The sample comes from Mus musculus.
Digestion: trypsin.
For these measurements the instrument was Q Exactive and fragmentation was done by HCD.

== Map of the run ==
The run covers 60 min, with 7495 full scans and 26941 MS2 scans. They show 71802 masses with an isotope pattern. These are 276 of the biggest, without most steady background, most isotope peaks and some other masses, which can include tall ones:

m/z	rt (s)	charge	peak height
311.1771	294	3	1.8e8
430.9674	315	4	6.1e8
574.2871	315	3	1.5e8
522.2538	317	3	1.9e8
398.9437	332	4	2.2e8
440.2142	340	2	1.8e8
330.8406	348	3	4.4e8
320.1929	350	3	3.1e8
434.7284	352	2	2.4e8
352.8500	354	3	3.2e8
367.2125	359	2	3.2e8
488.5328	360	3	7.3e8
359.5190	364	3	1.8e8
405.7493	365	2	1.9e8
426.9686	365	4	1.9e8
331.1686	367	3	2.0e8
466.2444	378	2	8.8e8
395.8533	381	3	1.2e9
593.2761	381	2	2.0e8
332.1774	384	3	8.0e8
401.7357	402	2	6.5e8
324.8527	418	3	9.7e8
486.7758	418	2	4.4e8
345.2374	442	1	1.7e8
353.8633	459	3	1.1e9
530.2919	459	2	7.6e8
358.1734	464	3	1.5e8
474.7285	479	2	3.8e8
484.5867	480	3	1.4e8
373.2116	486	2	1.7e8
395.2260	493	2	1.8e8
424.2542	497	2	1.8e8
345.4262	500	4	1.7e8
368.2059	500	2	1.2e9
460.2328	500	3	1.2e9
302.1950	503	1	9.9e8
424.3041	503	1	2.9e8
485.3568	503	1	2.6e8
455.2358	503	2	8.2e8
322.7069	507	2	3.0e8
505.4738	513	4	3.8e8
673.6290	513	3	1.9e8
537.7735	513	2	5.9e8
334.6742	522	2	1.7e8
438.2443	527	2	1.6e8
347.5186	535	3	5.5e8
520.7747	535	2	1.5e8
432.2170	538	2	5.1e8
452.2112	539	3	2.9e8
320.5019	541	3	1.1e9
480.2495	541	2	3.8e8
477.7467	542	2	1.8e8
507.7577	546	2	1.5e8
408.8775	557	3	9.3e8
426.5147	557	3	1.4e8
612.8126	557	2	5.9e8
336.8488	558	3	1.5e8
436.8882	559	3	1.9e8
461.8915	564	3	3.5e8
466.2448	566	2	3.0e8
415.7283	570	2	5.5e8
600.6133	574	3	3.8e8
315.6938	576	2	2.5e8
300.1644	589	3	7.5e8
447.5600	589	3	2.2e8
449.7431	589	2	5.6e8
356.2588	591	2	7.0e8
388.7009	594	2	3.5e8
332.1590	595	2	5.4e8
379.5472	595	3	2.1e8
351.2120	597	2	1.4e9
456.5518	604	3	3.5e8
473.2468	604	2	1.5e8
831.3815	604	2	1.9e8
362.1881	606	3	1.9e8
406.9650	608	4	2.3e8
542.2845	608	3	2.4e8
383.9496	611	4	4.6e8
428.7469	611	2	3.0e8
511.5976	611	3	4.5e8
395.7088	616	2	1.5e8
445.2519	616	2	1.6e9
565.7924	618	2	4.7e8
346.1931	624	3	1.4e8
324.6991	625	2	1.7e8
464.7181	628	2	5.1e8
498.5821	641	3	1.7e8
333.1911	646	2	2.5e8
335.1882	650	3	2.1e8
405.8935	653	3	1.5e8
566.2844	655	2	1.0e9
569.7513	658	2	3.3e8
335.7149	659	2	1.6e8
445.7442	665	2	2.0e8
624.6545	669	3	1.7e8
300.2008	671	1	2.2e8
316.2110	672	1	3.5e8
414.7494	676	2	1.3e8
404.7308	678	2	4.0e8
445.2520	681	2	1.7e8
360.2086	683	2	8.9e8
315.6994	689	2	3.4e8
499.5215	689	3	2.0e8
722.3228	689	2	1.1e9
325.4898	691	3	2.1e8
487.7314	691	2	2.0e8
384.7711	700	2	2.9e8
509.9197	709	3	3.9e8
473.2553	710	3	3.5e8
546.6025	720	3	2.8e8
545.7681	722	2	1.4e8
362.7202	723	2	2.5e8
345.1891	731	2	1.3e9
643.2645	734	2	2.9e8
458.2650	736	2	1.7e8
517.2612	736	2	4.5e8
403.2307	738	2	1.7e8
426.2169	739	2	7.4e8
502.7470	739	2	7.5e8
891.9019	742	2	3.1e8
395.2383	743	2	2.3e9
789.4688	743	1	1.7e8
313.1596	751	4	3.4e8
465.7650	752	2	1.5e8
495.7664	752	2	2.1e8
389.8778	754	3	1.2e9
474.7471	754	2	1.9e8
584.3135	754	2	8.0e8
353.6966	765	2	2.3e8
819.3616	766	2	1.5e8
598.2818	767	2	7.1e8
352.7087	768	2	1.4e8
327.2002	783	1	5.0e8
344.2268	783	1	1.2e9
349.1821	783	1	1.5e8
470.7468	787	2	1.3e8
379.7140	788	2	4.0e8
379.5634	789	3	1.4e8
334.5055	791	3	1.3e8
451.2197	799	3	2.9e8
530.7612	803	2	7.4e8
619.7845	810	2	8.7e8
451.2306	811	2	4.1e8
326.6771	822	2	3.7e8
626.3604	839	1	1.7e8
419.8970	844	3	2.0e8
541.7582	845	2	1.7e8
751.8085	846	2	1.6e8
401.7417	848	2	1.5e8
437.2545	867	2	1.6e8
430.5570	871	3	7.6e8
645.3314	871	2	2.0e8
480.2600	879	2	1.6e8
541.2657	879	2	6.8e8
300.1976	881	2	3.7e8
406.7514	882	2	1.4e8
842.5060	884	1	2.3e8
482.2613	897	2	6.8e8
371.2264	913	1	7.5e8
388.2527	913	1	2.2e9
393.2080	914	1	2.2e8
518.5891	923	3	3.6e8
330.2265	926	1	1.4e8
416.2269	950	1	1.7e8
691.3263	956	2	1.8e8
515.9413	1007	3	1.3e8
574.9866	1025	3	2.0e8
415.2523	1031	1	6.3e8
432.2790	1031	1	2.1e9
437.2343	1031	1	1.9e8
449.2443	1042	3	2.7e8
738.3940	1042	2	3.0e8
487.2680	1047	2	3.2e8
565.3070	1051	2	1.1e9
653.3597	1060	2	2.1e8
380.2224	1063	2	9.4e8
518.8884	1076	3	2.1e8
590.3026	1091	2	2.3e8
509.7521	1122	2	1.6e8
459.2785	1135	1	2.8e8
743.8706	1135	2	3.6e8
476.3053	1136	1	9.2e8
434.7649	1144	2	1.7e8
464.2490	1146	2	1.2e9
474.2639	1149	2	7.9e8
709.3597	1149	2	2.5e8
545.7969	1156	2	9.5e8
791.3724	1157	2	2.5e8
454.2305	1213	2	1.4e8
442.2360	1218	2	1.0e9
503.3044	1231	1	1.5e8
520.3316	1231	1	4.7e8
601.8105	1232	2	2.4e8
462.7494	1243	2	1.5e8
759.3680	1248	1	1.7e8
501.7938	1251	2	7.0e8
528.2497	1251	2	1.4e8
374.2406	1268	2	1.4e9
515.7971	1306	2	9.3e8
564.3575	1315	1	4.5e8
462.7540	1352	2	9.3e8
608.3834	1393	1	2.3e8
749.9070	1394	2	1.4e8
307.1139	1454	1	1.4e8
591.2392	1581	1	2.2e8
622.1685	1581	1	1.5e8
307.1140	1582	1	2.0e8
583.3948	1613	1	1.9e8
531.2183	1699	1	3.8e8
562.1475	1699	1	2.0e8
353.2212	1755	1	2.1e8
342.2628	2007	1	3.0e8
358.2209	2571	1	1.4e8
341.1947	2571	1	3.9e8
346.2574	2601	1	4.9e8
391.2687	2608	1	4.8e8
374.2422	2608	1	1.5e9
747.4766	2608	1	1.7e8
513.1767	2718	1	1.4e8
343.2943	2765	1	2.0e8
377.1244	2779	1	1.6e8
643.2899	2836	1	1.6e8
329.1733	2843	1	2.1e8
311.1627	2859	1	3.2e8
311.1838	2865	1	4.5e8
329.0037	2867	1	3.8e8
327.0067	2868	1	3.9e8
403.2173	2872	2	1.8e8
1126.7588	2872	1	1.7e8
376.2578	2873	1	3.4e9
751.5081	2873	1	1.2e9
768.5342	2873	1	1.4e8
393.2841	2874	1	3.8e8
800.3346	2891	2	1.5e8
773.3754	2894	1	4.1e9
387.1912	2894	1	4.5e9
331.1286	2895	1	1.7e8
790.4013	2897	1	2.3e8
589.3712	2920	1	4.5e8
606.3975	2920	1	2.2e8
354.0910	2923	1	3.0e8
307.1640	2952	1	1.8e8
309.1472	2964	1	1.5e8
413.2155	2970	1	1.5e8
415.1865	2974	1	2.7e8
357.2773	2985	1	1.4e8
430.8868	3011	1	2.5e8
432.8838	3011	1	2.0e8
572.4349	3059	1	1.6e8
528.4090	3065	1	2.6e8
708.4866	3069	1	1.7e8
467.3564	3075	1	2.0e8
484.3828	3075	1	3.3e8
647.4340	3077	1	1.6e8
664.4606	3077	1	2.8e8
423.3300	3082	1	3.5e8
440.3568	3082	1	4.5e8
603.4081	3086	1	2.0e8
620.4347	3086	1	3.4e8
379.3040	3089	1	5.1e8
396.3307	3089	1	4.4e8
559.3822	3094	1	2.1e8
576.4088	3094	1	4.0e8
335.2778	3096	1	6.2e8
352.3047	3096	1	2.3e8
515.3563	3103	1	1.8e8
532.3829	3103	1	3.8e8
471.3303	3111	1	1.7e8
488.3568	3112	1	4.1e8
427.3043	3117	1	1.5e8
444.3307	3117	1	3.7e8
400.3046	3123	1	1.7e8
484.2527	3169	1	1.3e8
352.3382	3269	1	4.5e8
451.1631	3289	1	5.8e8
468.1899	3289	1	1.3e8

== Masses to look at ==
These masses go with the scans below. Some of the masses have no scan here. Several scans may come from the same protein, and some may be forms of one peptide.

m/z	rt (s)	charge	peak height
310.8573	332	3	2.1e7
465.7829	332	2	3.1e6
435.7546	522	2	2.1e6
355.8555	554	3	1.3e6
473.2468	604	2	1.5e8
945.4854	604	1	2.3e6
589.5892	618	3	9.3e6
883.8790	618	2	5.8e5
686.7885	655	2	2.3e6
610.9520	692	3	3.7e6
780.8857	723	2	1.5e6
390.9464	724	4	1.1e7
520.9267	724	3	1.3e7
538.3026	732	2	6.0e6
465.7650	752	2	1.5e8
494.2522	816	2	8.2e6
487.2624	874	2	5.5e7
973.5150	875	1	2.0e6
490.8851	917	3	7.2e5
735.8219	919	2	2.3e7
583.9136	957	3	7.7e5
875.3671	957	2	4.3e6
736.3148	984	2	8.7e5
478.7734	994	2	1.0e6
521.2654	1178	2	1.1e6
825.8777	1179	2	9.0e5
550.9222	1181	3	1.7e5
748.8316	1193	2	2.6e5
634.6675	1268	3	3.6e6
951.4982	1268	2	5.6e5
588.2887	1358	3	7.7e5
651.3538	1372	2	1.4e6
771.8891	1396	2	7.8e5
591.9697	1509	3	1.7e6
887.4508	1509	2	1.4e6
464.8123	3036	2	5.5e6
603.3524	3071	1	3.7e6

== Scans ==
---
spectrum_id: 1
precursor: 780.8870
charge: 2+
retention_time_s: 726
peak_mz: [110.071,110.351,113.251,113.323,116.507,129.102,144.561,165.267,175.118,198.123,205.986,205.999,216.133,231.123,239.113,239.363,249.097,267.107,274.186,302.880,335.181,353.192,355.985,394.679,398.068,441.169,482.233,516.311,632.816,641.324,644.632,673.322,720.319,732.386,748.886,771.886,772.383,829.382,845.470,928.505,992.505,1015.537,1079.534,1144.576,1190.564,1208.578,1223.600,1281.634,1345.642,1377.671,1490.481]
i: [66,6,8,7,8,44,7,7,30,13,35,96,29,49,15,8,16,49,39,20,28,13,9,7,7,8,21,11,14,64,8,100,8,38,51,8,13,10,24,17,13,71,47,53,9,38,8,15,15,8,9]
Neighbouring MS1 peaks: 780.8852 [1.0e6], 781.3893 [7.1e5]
Fragment annotation: 110.071: immonium H, 175.118: y1, 198.123: b2-H2O, 216.133: b2, 239.113: int HE-CO, 249.097: int HE-H2O, 267.107: int HE, 274.186: y2, 335.181: b3-H2O, 353.192: b3, 482.233: b4, 516.311: y4, 641.324: y11-CH4SO++, 673.322: y11++, 732.386: y6, 748.886: precursor-CH4SO++, 771.886: precursor-H2O++, 772.383: precursor-H2O++ M+1, 829.382: b7, 845.470: y7, 928.505: y8-CH4SO, 992.505: y8, 1015.537: y9-CH4SO, 1079.534: y9, 1144.576: y10-CH4SO, 1190.564: y10-H2O, 1208.578: y10, 1281.634: y11-CH4SO, 1345.642: y11
Best match: SKHESM[+15.9949]ISELEVR, secure
From: Myosin-11 (Myh11, O08638)

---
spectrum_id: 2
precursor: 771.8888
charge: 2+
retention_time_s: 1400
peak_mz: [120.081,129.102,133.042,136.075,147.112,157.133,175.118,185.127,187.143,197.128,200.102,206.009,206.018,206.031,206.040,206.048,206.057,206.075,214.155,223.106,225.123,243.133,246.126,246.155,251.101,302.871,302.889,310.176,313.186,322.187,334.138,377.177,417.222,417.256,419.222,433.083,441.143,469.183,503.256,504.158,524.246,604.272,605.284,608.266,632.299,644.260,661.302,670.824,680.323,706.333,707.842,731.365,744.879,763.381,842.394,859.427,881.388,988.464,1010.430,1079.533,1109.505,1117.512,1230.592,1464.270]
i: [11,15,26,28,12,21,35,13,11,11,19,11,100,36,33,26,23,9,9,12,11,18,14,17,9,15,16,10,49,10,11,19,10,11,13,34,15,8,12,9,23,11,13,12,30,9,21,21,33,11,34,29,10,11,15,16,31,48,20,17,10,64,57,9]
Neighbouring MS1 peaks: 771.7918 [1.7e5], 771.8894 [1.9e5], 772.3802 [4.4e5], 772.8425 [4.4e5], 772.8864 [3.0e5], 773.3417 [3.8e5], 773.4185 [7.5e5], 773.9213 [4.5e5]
Fragment annotation: 157.133: a2, 175.118: y1, 185.127: b2, 246.155: y2, 313.186: b3, 503.256: y4, 632.299: y5, 670.824: y11-H2O++, 731.365: y6, 763.381: precursor-NH3++, 842.394: y7-NH3, 859.427: y7, 988.464: y8, 1117.512: y9, 1230.592: y10
Best match: IAQLEEQVEQEAR, secure
From: Myosin-11 (Myh11, O08638)

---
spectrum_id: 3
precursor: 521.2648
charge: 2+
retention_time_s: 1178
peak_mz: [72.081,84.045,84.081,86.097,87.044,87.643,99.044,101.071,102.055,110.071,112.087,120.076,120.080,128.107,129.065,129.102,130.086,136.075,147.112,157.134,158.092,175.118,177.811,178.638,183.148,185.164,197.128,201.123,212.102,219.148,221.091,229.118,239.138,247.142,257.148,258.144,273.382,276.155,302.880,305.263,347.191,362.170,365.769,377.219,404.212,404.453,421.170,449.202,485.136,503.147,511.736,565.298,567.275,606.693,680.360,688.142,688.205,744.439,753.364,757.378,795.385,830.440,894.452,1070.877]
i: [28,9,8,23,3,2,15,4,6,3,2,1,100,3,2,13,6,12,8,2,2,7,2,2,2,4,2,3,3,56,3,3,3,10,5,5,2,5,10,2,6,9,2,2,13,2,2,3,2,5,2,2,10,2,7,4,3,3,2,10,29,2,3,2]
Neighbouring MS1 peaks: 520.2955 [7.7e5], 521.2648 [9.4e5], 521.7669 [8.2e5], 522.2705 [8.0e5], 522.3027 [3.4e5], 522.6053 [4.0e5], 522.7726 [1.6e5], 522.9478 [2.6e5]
Fragment annotation: 72.081: immonium V, 84.081: immonium K-NH3, 86.097: immonium L/I, 101.071: int GA-CO, 120.080: immonium F, 129.065: int GA, 129.102: y1-H2O, 130.086: y1-NH3, 136.075: immonium Y, 147.112: y1, 201.123: int DL-CO, 219.148: a2, 221.091: int YG, 229.118: int DL, 247.142: b2, 258.144: y2-H2O, 276.155: y2, 347.191: y3, 362.170: b3, 404.212: y4, 421.170: int YGAQ[+0.9840], 449.202: int DLYG, 567.275: y5, 680.360: y6, 795.385: y7, 894.452: y8
Best match: FVDLYGAQ[+0.9840]K, secure
From: Trifunctional enzyme subunit alpha, mitochondrial (Hadha, Q8BMS1)

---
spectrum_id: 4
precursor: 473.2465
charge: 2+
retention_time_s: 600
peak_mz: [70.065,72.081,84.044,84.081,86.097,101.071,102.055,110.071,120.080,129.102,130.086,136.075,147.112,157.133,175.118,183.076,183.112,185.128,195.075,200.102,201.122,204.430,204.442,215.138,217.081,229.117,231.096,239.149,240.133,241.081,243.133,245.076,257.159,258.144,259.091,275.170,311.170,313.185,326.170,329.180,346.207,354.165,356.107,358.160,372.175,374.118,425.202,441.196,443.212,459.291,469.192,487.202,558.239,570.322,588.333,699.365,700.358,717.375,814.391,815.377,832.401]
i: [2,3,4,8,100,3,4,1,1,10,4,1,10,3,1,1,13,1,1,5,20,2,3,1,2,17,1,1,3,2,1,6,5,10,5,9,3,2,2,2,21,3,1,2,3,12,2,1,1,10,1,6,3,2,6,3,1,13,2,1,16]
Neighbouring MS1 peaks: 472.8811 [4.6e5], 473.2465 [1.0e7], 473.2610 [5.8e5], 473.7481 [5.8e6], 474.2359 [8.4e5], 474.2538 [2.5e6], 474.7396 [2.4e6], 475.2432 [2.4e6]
Fragment annotation: 84.044: immonium E-H2O, 84.081: immonium K-NH3, 86.097: immonium L/I, 101.071: immonium Q, 102.055: immonium E, 129.102: y1-H2O, 130.086: y1-NH3, 147.112: y1, 157.133: int IA-CO, 185.128: int IA, 200.102: int AQ, 201.122: a2, 215.138: int EI-CO, 217.081: int DE-CO, 229.117: b2, 231.096: int EE-CO, 241.081: int EE-H2O, 243.133: int EI, 245.076: int DE, 257.159: y2-H2O, 258.144: y2-NH3, 259.091: int EE, 275.170: y2, 313.185: int IAQ, 329.180: y3-NH3, 346.207: y3, 354.165: int EEI-H2O, 356.107: int DEE-H2O, 358.160: b3, 372.175: int EEI, 374.118: int DEE, 443.212: int EEIA, 459.291: y4, 469.192: b4-H2O, 487.202: b4, 570.322: y5-H2O, 588.333: y5, 699.365: y6-H2O, 717.375: y6, 814.391: y7-H2O, 815.377: y7-NH3, 832.401: y7
Best match: LDEEIAQK, secure
From: Myosin-11 (Myh11, O08638)

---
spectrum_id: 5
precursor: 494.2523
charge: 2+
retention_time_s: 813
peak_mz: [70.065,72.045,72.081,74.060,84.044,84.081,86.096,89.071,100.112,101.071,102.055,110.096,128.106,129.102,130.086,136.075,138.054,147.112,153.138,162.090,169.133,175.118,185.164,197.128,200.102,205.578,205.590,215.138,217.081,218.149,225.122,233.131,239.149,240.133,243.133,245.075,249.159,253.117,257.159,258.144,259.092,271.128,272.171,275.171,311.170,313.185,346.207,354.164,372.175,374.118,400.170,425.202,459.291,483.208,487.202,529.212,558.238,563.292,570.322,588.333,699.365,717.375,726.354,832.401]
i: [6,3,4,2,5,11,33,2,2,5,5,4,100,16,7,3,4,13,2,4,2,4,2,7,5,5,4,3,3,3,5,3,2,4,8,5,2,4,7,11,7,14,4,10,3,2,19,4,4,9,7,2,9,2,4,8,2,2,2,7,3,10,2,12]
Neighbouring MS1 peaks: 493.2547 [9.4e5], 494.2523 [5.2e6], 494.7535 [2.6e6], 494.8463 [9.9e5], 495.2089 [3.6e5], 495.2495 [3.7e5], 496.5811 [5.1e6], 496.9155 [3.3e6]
Against scan 4, this peptide measures about 42.01 Da heavier. Shared peaks include scan 4's y1, y2, y3, y4, y5, y6 and y7. Moved by the same mass: that scan's b2 to 271.128, b3 to 400.170, b4 to 529.212.
Fragment annotation: 84.044: immonium E-H2O, 84.081: immonium K-NH3, 86.096: immonium L/I, 101.071: immonium Q, 102.055: immonium E, 128.106: a1, 129.102: y1-H2O, 130.086: y1-NH3, 147.112: y1, 200.102: int AQ, 217.081: int DE-CO, 243.133: a2, 245.075: int DE, 253.117: b2-H2O, 257.159: y2-H2O, 258.144: y2-NH3, 259.092: int EE, 271.128: b2, 275.171: y2, 313.185: int IAQ, 346.207: y3, 372.175: a3, 374.118: int DEE, 400.170: b3, 459.291: y4, 487.202: int DEEI, 529.212: b4, 570.322: y5-H2O, 588.333: y5, 699.365: y6-H2O, 717.375: y6, 832.401: y7
Best match: [+42.0106]-LDEEIAQK, probable
From: Myosin-11 (Myh11, O08638)

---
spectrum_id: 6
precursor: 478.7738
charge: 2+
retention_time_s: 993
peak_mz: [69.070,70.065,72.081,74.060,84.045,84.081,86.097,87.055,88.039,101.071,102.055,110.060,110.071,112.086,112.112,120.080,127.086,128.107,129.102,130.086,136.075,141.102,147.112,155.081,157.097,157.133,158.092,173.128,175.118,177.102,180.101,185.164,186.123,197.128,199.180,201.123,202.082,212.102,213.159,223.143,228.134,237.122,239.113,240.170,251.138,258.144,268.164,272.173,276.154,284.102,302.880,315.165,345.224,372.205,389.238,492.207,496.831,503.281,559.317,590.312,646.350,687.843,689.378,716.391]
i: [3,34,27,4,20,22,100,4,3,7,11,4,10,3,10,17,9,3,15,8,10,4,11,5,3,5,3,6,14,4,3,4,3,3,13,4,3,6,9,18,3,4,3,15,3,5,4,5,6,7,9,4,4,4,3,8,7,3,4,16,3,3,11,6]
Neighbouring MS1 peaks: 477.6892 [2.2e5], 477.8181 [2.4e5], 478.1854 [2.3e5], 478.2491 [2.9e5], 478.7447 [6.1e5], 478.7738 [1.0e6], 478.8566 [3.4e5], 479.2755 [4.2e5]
Fragment annotation: 72.081: immonium V, 84.045: immonium E-H2O, 84.081: immonium K-NH3, 86.097: immonium L/I, 87.055: immonium N, 101.071: immonium Q, 102.055: immonium E, 127.086: a1, 129.102: y1-H2O, 130.086: y1-NH3, 147.112: y1, 155.081: b1, 240.170: a2, 251.138: b2-NH3, 258.144: y2-H2O, 268.164: b2, 276.154: y2, 315.165: int SNL, 389.238: y3, 503.281: y4, 590.312: y5, 689.378: y6
Best match: [+26.0157]-QIVSNLEK, uncertain; [+26.0157]-QLVSNLEK, uncertain
I/L variants: identical fragment masses.
From: Myosin-11 (Myh11, O08638) (or a close relative)

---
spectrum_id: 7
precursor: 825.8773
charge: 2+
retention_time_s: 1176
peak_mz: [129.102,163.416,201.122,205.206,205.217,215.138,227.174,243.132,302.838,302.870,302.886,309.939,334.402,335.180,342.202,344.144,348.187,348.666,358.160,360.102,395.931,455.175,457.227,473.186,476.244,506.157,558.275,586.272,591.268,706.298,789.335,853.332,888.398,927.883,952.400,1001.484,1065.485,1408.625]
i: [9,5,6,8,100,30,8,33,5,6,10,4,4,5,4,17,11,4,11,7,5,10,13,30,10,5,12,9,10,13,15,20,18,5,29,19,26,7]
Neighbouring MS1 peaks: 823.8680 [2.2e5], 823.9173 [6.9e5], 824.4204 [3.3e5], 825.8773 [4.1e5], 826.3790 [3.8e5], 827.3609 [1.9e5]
Fragment annotation: 129.102: y1-H2O, 215.138: a2, 227.174: int IL, 243.132: b2, 342.202: int DIL, 344.144: int DDI, 348.187: y3, 358.160: b3, 360.102: int EDD, 455.175: b4-H2O, 457.227: int DDIL, 473.186: b4, 476.244: y4, 506.157: int M[+15.9949]DDQ, 558.275: a5, 586.272: b5, 591.268: y5, 706.298: y6, 789.335: y7-CH4SO, 853.332: y7, 888.398: y8-CH4SO, 952.400: y8, 1001.484: y9-CH4SO, 1065.485: y9, 1408.625: y12
Best match: LEDDILVM[+15.9949]DDQNSK, secure
From: Myosin-11 (Myh11, O08638)

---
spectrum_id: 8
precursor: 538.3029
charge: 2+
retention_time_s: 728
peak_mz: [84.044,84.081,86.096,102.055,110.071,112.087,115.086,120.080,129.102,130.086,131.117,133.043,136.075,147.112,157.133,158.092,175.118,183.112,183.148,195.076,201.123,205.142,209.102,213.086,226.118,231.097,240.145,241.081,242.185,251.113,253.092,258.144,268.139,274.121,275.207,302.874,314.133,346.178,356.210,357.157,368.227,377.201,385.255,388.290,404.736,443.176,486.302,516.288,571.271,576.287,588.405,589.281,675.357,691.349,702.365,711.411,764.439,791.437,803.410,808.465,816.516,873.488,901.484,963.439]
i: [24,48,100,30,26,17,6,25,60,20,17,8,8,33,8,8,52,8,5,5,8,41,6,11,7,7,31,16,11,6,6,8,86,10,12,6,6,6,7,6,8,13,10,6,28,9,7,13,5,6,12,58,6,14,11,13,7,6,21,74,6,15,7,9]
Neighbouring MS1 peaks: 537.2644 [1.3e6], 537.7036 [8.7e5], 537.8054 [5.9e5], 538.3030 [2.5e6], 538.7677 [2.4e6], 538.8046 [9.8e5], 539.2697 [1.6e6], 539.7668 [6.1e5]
Fragment annotation: 84.044: a1, 86.096: immonium L/I, 112.087: immonium R-NH3, 158.092: y1-NH3, 175.118: y1, 226.118: int PQ, 240.145: a2, 251.113: b2-NH3, 268.139: b2, 346.178: b6++, 356.210: y6++, 368.227: y3-NH3, 385.255: y3, 404.736: y7++, 486.302: y4, 691.349: b6, 711.411: y6, 791.437: y7-NH3, 808.465: y7, 873.488: a8, 901.484: b8
Best match: [-17.0265]-QRPPQTPLR, secure
From: Constitutive coactivator of PPAR-gamma-like protein 1 (FAM120A, Q6A0A9)

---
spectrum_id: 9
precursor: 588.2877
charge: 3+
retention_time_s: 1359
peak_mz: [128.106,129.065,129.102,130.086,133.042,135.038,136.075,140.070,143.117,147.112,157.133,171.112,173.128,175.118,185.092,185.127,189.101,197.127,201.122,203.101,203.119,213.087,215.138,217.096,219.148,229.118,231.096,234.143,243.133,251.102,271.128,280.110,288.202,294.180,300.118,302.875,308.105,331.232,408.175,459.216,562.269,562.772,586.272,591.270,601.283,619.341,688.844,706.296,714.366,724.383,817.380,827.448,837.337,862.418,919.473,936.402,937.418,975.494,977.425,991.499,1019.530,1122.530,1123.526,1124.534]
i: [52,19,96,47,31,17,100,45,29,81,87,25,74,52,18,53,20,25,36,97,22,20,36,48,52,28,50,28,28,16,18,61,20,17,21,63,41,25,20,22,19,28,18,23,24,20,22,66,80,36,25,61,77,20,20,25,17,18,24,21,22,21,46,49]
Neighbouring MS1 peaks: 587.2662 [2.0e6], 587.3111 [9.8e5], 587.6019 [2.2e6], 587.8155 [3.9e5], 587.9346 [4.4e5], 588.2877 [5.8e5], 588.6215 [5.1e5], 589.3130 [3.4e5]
Fragment annotation: 129.102: y1-H2O, 130.086: y1-NH3, 147.112: y1, 234.143: y2, 459.216: y4-NH3, 591.270: y5, 601.283: b5, 706.296: y6, 714.366: b6, 827.448: b7, 837.337: y7, 936.402: y8
Best match: KLEDDILVMDDQNSK, secure
From: Myosin-11 (Myh11, O08638)

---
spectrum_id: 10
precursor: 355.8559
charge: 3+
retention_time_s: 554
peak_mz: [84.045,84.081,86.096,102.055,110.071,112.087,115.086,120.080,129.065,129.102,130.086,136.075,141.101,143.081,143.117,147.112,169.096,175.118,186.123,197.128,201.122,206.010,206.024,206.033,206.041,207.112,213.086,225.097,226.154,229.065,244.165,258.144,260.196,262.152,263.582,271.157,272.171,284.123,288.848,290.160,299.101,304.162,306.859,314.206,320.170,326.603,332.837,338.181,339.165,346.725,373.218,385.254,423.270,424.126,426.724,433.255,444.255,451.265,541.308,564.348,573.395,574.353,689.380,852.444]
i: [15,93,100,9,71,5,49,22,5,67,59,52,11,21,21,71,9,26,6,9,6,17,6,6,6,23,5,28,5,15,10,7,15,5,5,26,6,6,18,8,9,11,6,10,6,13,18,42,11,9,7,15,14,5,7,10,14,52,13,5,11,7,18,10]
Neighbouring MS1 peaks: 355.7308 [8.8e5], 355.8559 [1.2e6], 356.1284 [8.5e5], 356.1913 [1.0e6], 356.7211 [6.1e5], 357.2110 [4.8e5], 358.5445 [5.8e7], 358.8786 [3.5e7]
Fragment annotation: 84.045: immonium E-H2O, 84.081: immonium K-NH3, 86.096: immonium L/I, 102.055: immonium E, 115.086: a2, 129.102: y1-H2O, 130.086: y1-NH3, 136.075: immonium Y, 143.081: b2, 147.112: y1, 186.123: a3, 258.144: y2-H2O, 339.165: b6++, 426.724: y6++, 574.353: y4, 689.380: y5, 852.444: y6
Best match: AAAYDK[+57.0215]LEK, favoured
From: Myosin-11 (Myh11, O08638), if the peptide is right

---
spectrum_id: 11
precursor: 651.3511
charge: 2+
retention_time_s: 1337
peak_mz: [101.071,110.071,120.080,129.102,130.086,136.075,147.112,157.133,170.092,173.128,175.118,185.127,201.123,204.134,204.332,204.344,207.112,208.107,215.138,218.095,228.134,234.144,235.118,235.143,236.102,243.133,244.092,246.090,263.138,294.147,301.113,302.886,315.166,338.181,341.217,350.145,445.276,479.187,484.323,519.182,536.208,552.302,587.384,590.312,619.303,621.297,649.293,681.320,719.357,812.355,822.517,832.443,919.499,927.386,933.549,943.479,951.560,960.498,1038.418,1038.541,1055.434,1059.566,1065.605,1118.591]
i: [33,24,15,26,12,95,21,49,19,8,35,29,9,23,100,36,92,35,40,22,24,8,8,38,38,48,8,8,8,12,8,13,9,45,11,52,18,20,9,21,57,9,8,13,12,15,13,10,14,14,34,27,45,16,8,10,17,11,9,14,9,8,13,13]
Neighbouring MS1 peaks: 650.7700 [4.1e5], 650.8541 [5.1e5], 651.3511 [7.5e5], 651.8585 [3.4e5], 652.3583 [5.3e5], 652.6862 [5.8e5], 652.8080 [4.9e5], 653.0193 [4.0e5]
Fragment annotation: 101.071: immonium Q, 129.102: y1-H2O, 130.086: y1-NH3, 147.112: y1, 215.138: a2, 234.144: y2, 243.133: b2, 590.312: y5, 719.357: y6, 832.443: y7, 943.479: y8-NH3, 960.498: y8, 1059.566: y9
Best match: LEVQLQ[+0.9840]DLQSK, probable
From: Myosin-11 (Myh11, O08638)

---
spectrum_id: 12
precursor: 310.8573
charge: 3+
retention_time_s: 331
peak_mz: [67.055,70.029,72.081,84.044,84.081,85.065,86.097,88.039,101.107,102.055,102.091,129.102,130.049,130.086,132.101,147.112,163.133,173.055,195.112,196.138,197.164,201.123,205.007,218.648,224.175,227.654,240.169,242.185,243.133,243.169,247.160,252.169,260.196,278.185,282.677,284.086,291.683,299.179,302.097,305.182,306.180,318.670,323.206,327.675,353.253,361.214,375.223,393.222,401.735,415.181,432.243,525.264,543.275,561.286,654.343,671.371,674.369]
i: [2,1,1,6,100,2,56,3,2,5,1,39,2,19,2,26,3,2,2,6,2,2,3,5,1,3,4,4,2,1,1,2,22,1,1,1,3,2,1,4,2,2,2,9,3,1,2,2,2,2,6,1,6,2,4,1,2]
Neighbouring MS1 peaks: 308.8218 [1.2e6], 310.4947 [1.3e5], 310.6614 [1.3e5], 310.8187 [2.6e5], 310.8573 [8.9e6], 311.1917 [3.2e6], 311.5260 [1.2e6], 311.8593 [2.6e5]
Fragment annotation: 84.044: immonium E-H2O, 84.081: immonium K-NH3, 86.097: immonium L/I, 88.039: immonium D, 101.107: a1, 102.055: immonium E, 129.102: b2++, 130.086: y1-NH3, 147.112: y1, 173.055: int GD, 240.169: b2-NH3, 242.185: y2-H2O, 243.133: int LE, 243.169: y2-NH3, 260.196: y2, 284.086: int EGD-H2O, 302.097: int EGD, 305.182: precursor-NH3+++, 327.675: b6-NH3++, 353.253: b3-NH3, 375.223: y3, 393.222: y7-NH3++, 401.735: y7++, 415.181: int LEGD, 432.243: y4, 543.275: y5-H2O, 561.286: y5, 654.343: b6-NH3, 671.371: b6, 674.369: y6
Best match: KKLEGDLK, secure
From: Myosin-11 (Myh11, O08638)

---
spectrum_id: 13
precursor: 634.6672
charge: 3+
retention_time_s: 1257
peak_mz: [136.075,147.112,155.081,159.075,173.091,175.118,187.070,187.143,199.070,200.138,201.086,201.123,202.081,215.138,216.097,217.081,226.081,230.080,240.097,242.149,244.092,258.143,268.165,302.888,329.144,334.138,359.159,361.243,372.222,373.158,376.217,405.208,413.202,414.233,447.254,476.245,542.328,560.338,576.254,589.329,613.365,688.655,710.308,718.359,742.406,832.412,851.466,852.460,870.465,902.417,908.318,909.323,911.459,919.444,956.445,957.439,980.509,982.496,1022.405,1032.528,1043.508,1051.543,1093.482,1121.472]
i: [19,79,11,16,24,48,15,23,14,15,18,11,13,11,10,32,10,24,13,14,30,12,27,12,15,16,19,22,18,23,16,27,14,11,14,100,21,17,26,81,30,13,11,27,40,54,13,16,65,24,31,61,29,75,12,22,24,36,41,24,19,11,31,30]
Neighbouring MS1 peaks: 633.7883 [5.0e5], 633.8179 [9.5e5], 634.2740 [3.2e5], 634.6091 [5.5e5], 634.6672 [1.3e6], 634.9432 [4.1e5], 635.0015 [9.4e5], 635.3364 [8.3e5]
Fragment annotation: 175.118: y1, 200.138: b2, 329.144: int QAE, 405.208: y3, 414.233: int ATLQ, 476.245: y4, 542.328: b5, 589.329: y5, 613.365: b6, 742.406: b7, 832.412: y7, 852.460: b8-H2O, 870.465: b8, 902.417: y8-NH3, 919.444: y8, 1032.528: y9
Best match: KATLQAEQLSNELATER, secure
From: Myosin-11 (Myh11, O08638)

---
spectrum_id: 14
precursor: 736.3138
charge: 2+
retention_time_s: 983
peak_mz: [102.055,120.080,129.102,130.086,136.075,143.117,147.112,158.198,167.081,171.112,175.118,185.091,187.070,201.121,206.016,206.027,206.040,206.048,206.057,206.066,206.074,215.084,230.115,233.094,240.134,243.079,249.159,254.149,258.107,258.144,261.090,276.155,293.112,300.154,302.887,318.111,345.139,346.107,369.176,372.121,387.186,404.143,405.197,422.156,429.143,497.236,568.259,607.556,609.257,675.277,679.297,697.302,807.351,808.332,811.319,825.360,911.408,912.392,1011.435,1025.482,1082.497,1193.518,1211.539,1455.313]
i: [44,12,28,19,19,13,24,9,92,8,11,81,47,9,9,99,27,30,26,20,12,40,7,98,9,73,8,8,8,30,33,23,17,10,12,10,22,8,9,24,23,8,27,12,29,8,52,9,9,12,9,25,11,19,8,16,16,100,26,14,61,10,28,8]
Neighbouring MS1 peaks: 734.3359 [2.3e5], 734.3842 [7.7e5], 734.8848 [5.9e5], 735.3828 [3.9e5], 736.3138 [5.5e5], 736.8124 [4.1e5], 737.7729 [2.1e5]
Fragment annotation: 102.055: a1, 129.102: y1-H2O, 130.086: y1-NH3, 136.075: immonium Y, 143.117: int GL-CO, 147.112: y1, 171.112: int GL, 187.070: int EG, 201.121: int LS, 230.115: int QQ[+0.9840]-CO, 233.094: a2, 243.079: b2-H2O, 258.107: int QQ[+0.9840], 258.144: y2-H2O, 261.090: b2, 276.155: y2, 293.112: int Q[+0.9840]Y, 300.154: int EGL, 318.111: int MEG, 345.139: int SQQ[+0.9840], 372.121: b3-H2O, 387.186: y3-H2O, 404.143: int Q[+0.9840]YE-H2O, 405.197: y3, 422.156: int Q[+0.9840]YE, 429.143: b4-H2O, 568.259: y4, 679.297: y5-H2O, 697.302: y5, 807.351: y6-H2O, 808.332: y6-NH3, 825.360: y6, 912.392: y7, 1025.482: y8, 1082.497: y9, 1211.539: y10
Best match: EMEGLSQQ[+0.9840]YEEK, secure
From: Myosin-11 (Myh11, O08638)

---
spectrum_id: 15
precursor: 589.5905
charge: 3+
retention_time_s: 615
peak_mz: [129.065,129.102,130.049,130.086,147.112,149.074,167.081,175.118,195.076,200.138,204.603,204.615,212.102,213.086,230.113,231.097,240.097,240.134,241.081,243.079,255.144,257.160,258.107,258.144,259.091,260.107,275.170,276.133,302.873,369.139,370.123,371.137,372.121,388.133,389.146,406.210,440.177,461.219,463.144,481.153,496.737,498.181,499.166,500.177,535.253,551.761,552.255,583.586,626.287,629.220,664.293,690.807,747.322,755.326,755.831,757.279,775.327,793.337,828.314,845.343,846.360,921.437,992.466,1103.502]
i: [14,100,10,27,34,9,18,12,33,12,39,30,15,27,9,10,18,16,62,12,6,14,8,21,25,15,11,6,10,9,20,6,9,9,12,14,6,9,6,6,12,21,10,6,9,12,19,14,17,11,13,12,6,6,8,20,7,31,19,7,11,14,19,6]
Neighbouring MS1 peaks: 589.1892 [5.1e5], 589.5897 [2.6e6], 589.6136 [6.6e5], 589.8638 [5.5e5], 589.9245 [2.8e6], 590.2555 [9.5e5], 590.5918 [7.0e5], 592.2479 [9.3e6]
Fragment annotation: 129.102: y1-H2O, 130.086: y1-NH3, 147.112: y1, 200.138: int AK, 230.113: a2, 231.097: int EE-CO, 240.097: b2-H2O, 241.081: b2-NH3, 257.160: y2-H2O, 258.107: b2, 258.144: y2-NH3, 259.091: int EE, 260.107: int MQ, 275.170: y2, 369.139: b3-H2O, 370.123: b3-NH3, 371.137: int EMQ-H2O, 388.133: int EEE, 389.146: int EMQ, 406.210: y3, 461.219: y7++, 496.737: y8++, 498.181: b4-H2O, 499.166: b4-NH3, 535.253: y4, 551.761: y9-H2O++, 552.255: y9-NH3++, 583.586: precursor-H2O+++, 626.287: y10++, 629.220: b5-H2O, 664.293: y5, 690.807: y11++, 755.326: y12++, 755.831: y12++ M+1, 757.279: b6-H2O, 775.327: y6-H2O, 793.337: y6, 828.314: b7-H2O, 921.437: y7, 992.466: y8, 1103.502: y9-NH3
Best match: QEEEMQAKEEEMQK, secure
From: Myosin-11 (Myh11, O08638)

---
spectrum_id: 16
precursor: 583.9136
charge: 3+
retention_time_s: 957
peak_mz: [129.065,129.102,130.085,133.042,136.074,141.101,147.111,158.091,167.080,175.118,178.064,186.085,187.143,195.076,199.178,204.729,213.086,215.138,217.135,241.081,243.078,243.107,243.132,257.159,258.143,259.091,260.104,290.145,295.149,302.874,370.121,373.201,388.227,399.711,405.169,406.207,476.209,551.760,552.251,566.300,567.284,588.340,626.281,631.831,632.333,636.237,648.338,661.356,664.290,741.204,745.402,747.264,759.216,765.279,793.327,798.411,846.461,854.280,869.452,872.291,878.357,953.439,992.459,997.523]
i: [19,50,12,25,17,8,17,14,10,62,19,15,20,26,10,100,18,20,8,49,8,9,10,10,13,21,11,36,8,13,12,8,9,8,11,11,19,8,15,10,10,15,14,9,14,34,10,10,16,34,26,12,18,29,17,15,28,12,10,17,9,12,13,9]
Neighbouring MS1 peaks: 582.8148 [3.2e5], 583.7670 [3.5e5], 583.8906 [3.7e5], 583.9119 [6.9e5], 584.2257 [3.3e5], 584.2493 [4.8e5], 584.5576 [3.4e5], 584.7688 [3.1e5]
Relative to scan 15, the neutral mass is about 17.03 Da lighter. Shared peaks include that scan's y1, y3, y5, y6, y8 and y10++. Shifted by that mass: scan 15's b2 to 241.081.
Fragment annotation: 129.102: y1-H2O, 130.085: y1-NH3, 147.111: y1, 213.086: a2, 241.081: b2, 257.159: y2-H2O, 258.143: y2-NH3, 370.121: b3, 406.207: y3, 551.760: y9-H2O++, 552.251: y9-NH3++, 626.281: y10++, 664.290: y5, 793.327: y6, 992.459: y8
Best match: [-17.0265]-QEEEMQAKEEEMQK, secure
From: Myosin-11 (Myh11, O08638)
Looks chimeric with: EC[+57.0215]C[+57.0215]HGDLLEC[+57.0215]ADDR [z=3] - 175.118: y1, 290.145: y2, 405.169: y3, 636.237: y5, 759.216: b6, 765.279: y6, 872.291: b7, 878.357: y7

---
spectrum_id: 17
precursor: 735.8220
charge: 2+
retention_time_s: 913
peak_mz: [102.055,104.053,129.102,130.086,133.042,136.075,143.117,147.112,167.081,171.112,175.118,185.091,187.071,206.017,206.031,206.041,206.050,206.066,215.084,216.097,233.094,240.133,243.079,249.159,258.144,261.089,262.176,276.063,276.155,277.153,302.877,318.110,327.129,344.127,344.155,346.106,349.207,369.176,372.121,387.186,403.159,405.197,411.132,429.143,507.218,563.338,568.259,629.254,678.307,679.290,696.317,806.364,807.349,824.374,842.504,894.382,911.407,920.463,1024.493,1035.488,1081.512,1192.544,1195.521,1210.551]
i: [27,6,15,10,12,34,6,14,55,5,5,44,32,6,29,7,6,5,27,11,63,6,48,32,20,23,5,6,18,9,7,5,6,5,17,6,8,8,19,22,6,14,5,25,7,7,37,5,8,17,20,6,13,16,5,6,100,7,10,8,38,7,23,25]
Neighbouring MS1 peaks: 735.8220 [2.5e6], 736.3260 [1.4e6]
Compared with scan 14, the neutral mass is about 0.98 Da lighter. Shared peaks include scan 14's b2, y1, y2, y3 and y4. Shifted by that mass: scan 14's y5 to 696.317, y6 to 824.374, y7 to 911.407, y8 to 1024.493, y9 to 1081.512.
Fragment annotation: 102.055: a1, 104.053: immonium M, 129.102: y1-H2O, 130.086: y1-NH3, 136.075: immonium Y, 143.117: int GL-CO, 147.112: y1, 171.112: int GL, 187.071: int EG, 216.097: int SQ, 233.094: a2, 243.079: b2-H2O, 258.144: y2-H2O, 261.089: b2, 276.155: y2, 318.110: int MEG, 344.155: int SQQ, 372.121: b3-H2O, 387.186: y3-H2O, 405.197: y3, 429.143: b4-H2O, 507.218: int SQQY, 568.259: y4, 629.254: b6-H2O, 678.307: y5-H2O, 679.290: y5-NH3, 696.317: y5, 806.364: y6-H2O, 807.349: y6-NH3, 824.374: y6, 894.382: y7-NH3, 911.407: y7, 1024.493: y8, 1081.512: y9, 1192.544: y10-H2O, 1210.551: y10
Best match: EMEGLSQQYEEK, secure
From: Myosin-11 (Myh11, O08638)

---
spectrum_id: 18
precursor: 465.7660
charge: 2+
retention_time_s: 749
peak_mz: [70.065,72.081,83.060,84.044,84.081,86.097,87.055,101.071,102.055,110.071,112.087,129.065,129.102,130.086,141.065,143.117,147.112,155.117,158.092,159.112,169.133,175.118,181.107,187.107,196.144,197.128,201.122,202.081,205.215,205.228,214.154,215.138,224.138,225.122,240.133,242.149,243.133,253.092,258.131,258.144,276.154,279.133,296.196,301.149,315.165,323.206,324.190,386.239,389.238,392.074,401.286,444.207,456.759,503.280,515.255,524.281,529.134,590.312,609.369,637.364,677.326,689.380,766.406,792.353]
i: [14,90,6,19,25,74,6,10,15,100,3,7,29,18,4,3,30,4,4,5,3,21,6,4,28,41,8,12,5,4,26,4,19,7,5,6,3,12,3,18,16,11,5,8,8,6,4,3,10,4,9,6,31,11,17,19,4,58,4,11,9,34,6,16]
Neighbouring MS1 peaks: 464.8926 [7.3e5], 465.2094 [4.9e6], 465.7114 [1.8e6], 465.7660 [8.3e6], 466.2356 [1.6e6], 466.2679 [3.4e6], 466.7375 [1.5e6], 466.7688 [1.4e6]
Fragment annotation: 72.081: immonium V, 84.044: immonium E-H2O, 84.081: immonium K-NH3, 86.097: immonium L/I, 87.055: immonium N, 101.071: a1, 102.055: immonium E, 129.102: y1-H2O, 130.086: y1-NH3, 147.112: y1, 159.112: int VS-CO, 187.107: int VS, 202.081: int SN, 214.154: a2, 215.138: int LE-CO, 224.138: b2-H2O, 225.122: b2-NH3, 242.149: b2, 243.133: int LE, 258.144: y2-H2O, 276.154: y2, 301.149: int VSN, 315.165: int SNL, 323.206: b3-H2O, 324.190: b3-NH3, 389.238: y3, 444.207: int SNLE, 456.759: precursor-H2O++, 503.280: y4, 524.281: b5-H2O, 590.312: y5, 637.364: b6-H2O, 689.380: y6, 766.406: b7-H2O
Best match: QIVSNLEK, uncertain; QLVSNLEK, uncertain
I/L variants: identical fragment masses.
From: Myosin-11 (Myh11, O08638) (or a close relative)

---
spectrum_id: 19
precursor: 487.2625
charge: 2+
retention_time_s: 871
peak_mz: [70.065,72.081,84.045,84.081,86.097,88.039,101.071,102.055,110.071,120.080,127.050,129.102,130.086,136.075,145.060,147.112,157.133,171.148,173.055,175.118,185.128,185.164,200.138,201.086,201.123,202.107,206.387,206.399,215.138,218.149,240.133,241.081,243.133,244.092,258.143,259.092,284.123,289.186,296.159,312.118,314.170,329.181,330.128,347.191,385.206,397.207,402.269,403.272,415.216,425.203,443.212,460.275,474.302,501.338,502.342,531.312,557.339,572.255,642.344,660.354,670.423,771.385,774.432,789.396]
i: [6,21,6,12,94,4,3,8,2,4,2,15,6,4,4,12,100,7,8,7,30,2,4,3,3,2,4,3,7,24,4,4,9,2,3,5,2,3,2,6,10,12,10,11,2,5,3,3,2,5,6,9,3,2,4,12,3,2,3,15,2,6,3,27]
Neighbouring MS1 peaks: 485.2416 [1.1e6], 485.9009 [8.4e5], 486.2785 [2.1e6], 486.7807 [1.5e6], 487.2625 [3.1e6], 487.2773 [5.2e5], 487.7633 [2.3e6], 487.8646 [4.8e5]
Fragment annotation: 84.045: immonium E-H2O, 84.081: immonium K-NH3, 86.097: immonium L/I, 102.055: immonium E, 129.102: y1-H2O, 130.086: y1-NH3, 147.112: y1, 157.133: a2, 185.128: b2, 200.138: y2-H2O, 201.086: int EA, 201.123: y2-NH3, 215.138: int LE-CO, 218.149: y2, 241.081: int EE-H2O, 243.133: int LE, 259.092: int EE, 296.159: b3-H2O, 312.118: int EEA-H2O, 314.170: b3, 329.181: y3-H2O, 330.128: int EEA, 347.191: y3, 385.206: int ALEA, 415.216: a4, 425.203: b4-H2O, 443.212: b4, 460.275: y4, 531.312: y5, 642.344: y6-H2O, 660.354: y6, 771.385: y7-H2O, 789.396: y7
Best match: ALEEALEAK, secure
From: Myosin-11 (Myh11, O08638) (or a close relative)

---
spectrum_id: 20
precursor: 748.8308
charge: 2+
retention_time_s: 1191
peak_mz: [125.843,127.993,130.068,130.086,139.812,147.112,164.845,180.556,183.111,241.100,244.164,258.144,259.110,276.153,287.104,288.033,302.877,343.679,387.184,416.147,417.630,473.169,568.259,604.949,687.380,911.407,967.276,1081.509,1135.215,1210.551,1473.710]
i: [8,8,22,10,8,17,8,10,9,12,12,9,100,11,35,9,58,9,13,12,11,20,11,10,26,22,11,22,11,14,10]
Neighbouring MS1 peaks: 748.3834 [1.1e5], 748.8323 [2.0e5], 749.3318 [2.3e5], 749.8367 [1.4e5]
Against scan 17, the neutral mass is about 26.02 Da heavier. The peaks in common include scan 17's y1, y2, y4, y7, y9 and y10. Shifted by that mass: that scan's b2 to 287.104.
Fragment annotation: 130.086: y1-NH3, 147.112: y1, 258.144: y2-H2O, 259.110: a2, 276.153: y2, 287.104: b2, 387.184: y3-H2O, 416.147: b3, 473.169: b4, 568.259: y4, 911.407: y7, 1081.509: y9, 1210.551: y10
Best match: [+26.0157]-EMEGLSQQYEEK, probable
From: Myosin-11 (Myh11, O08638)

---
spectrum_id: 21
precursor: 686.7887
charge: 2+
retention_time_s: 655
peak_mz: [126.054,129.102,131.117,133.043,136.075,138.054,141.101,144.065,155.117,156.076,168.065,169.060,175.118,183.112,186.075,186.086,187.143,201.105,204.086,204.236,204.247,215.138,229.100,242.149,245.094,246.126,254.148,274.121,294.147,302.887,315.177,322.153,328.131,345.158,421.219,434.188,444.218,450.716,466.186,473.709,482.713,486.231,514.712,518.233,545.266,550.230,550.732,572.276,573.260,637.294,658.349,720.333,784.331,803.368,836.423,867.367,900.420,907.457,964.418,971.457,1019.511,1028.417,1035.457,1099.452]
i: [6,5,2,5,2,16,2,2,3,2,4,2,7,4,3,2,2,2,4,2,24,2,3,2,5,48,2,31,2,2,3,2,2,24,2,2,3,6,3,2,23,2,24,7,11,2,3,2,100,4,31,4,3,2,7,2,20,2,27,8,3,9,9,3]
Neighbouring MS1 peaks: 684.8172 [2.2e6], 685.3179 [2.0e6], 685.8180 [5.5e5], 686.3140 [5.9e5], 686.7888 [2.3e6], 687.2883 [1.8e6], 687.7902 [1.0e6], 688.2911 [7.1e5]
Fragment annotation: 133.043: a1, 175.118: y1, 246.126: a2, 274.121: b2, 322.153: y2, 345.158: b3, 421.219: y3, 434.188: y7-CH4SO++, 466.186: y7++, 482.713: y8-CH4SO++, 514.712: y8++, 518.233: y9-CH4SO++, 550.230: y9++, 550.732: y9++ M+1, 637.294: y5, 867.367: y7-CH4SO, 964.418: y8-CH4SO, 1028.417: y8, 1035.457: y9-CH4SO, 1099.452: y9
Best match: C[+57.0215]LAPM[+31.9898]MSEVM[+15.9949]R, uncertain; C[+57.0215]LAPMM[+31.9898]SEVM[+15.9949]R, outside chance
The peaks do not settle the modification site.
From: Trifunctional enzyme subunit alpha, mitochondrial (Hadha, Q8BMS1)

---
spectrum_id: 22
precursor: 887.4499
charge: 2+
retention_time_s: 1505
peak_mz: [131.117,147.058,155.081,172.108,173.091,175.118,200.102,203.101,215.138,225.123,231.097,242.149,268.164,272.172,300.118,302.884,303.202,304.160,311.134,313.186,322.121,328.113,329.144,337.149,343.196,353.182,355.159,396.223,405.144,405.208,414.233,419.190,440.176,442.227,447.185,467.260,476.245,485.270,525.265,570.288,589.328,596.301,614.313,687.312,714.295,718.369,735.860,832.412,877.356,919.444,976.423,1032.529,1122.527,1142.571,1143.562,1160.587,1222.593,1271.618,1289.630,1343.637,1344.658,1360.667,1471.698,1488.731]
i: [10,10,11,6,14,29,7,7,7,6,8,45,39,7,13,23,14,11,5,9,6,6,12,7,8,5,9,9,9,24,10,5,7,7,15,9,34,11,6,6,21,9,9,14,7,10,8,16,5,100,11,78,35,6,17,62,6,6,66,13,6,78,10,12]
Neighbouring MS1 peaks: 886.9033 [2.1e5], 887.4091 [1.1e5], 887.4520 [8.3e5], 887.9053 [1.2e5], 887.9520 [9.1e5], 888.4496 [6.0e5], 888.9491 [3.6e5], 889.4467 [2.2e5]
Compared with scan 13, the neutral mass is about 128.09 Da lighter. Shared peaks include scan 13's y1, y3, y4, y5, y7, y8 and y9. Shifted by that mass: scan 13's b5 to 414.233 (b4 here), b6 to 485.270 (b5 here), b7 to 614.313 (b6 here).
Fragment annotation: 155.081: b2-H2O, 172.108: int QA-CO, 173.091: b2, 175.118: y1, 200.102: int QA, 203.101: int TE-CO, 215.138: int TL, 231.097: int TE, 242.149: int LQ, 268.164: b3-H2O, 304.160: y2, 311.134: int QAE-H2O, 313.186: int LQA, 329.144: int QAE, 343.196: int TLQ, 396.223: b4-H2O, 405.208: y3, 414.233: b4, 442.227: int LQAE, 467.260: b5-H2O, 476.245: y4, 485.270: b5, 589.328: y5, 596.301: b6-H2O, 614.313: b6, 718.369: y6, 735.860: y13-H2O++, 832.412: y7, 919.444: y8, 1032.529: y9, 1142.571: y10-H2O, 1143.562: y10-NH3, 1160.587: y10, 1271.618: y11-H2O, 1289.630: y11, 1343.637: y12-NH3, 1360.667: y12, 1471.698: y13-NH3, 1488.731: y13
Best match: ATLQAEQLSNELATER, secure
From: Myosin-11 (Myh11, O08638)

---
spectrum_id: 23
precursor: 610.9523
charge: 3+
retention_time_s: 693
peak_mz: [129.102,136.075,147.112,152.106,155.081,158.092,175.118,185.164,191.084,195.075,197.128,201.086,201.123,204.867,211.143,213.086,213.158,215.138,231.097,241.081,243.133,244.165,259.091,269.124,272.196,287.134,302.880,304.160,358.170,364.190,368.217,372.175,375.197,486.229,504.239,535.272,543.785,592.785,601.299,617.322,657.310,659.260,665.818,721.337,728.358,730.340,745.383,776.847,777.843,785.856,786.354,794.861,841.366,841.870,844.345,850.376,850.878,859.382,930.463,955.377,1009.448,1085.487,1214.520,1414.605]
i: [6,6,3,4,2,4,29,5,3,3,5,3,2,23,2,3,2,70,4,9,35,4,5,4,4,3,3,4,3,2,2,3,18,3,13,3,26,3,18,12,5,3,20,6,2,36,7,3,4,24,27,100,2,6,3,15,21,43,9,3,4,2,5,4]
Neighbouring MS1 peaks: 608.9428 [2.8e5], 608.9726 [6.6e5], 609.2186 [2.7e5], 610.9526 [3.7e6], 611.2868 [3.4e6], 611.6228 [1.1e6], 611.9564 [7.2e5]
Fragment annotation: 158.092: y1-NH3, 175.118: y1, 201.086: int Q[+0.9840]A, 215.138: a2, 231.097: int EE-CO, 241.081: int EE-H2O, 243.133: b2, 259.091: int EE, 287.134: y2-NH3, 304.160: y2, 358.170: y3-NH3, 364.190: y6-H2O++, 372.175: b3, 375.197: y3, 486.229: y4-H2O, 504.239: y4, 535.272: y9-NH3++, 543.785: y9++, 592.785: y10-NH3++, 601.299: y10++, 617.322: y5, 657.310: y11-NH3++, 665.818: y11++, 721.337: y12-H2O++, 728.358: y6-NH3, 730.340: y12++, 745.383: y6, 785.856: y13-H2O++, 786.354: y13-NH3++, 794.861: y13++, 850.376: y14-H2O++, 850.878: y14-H2O++ M+1, 859.382: y14++, 930.463: y8, 1214.520: b10
Best match: LEEEEDRGQQLQ[+0.9840]AER, secure
From: a variant or close relative of Myosin-11 (Myh11, O08638)

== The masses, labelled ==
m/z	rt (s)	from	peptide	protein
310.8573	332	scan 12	KKLEGDLK	Myh11
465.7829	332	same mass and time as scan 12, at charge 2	KKLEGDLK	Myh11
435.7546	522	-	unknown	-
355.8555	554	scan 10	AAAYDK[+57.0215]LEK (uncertain)	Myh11, if the peptide is right
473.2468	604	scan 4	LDEEIAQK	Myh11
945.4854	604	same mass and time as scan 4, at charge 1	LDEEIAQK	Myh11
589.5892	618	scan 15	QEEEMQAKEEEMQK	Myh11
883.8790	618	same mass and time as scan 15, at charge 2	QEEEMQAKEEEMQK	Myh11
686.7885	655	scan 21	C[+57.0215]LAPM[+31.9898]MSEVM[+15.9949]R (site uncertain)	Hadha
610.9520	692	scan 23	LEEEEDRGQQLQ[+0.9840]AER	a variant or close relative of Myh11
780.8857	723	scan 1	SKHESM[+15.9949]ISELEVR	Myh11
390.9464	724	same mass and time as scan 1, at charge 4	SKHESM[+15.9949]ISELEVR	Myh11
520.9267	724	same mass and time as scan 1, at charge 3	SKHESM[+15.9949]ISELEVR	Myh11
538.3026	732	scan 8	[-17.0265]-QRPPQTPLR	FAM120A
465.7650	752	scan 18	QIVSNLEK (I or L uncertain)	Myh11 (or a close relative)
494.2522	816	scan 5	[+42.0106]-LDEEIAQK	Myh11
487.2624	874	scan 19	ALEEALEAK	Myh11 (or a close relative)
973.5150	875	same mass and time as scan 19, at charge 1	ALEEALEAK	Myh11 (or a close relative)
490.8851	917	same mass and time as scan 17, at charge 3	EMEGLSQQYEEK	Myh11
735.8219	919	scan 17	EMEGLSQQYEEK	Myh11
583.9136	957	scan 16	[-17.0265]-QEEEMQAKEEEMQK	Myh11
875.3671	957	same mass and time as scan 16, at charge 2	[-17.0265]-QEEEMQAKEEEMQK	Myh11
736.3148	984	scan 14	EMEGLSQQ[+0.9840]YEEK	Myh11
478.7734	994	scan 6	[+26.0157]-QIVSNLEK (I or L uncertain)	Myh11 (or a close relative)
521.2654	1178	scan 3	FVDLYGAQ[+0.9840]K	Hadha
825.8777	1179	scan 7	LEDDILVM[+15.9949]DDQNSK	Myh11
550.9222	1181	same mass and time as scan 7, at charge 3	LEDDILVM[+15.9949]DDQNSK	Myh11
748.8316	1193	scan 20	[+26.0157]-EMEGLSQQYEEK	Myh11
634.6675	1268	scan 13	KATLQAEQLSNELATER	Myh11
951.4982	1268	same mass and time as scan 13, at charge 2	KATLQAEQLSNELATER	Myh11
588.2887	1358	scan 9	KLEDDILVMDDQNSK	Myh11
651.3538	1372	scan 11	LEVQLQ[+0.9840]DLQSK	Myh11
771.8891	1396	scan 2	IAQLEEQVEQEAR	Myh11
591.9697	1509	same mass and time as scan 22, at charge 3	ATLQAEQLSNELATER	Myh11
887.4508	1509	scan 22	ATLQAEQLSNELATER	Myh11
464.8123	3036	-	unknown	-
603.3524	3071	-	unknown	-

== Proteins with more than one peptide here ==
- Scans 1, 2, 4, 5, 6, 7, 9, 11, 12, 13, 14, 15, 16, 17, 18, 19, 20, 22 and 23: 14 peptides of Myosin-11 (Myh11, O08638) or of its close relatives. Scan 10 may belong here too.
- Scans 3 and 21: 2 peptides of Trifunctional enzyme subunit alpha, mitochondrial (Hadha, Q8BMS1). These scans cover residues 550-560 and 720-728 of its 763 residues.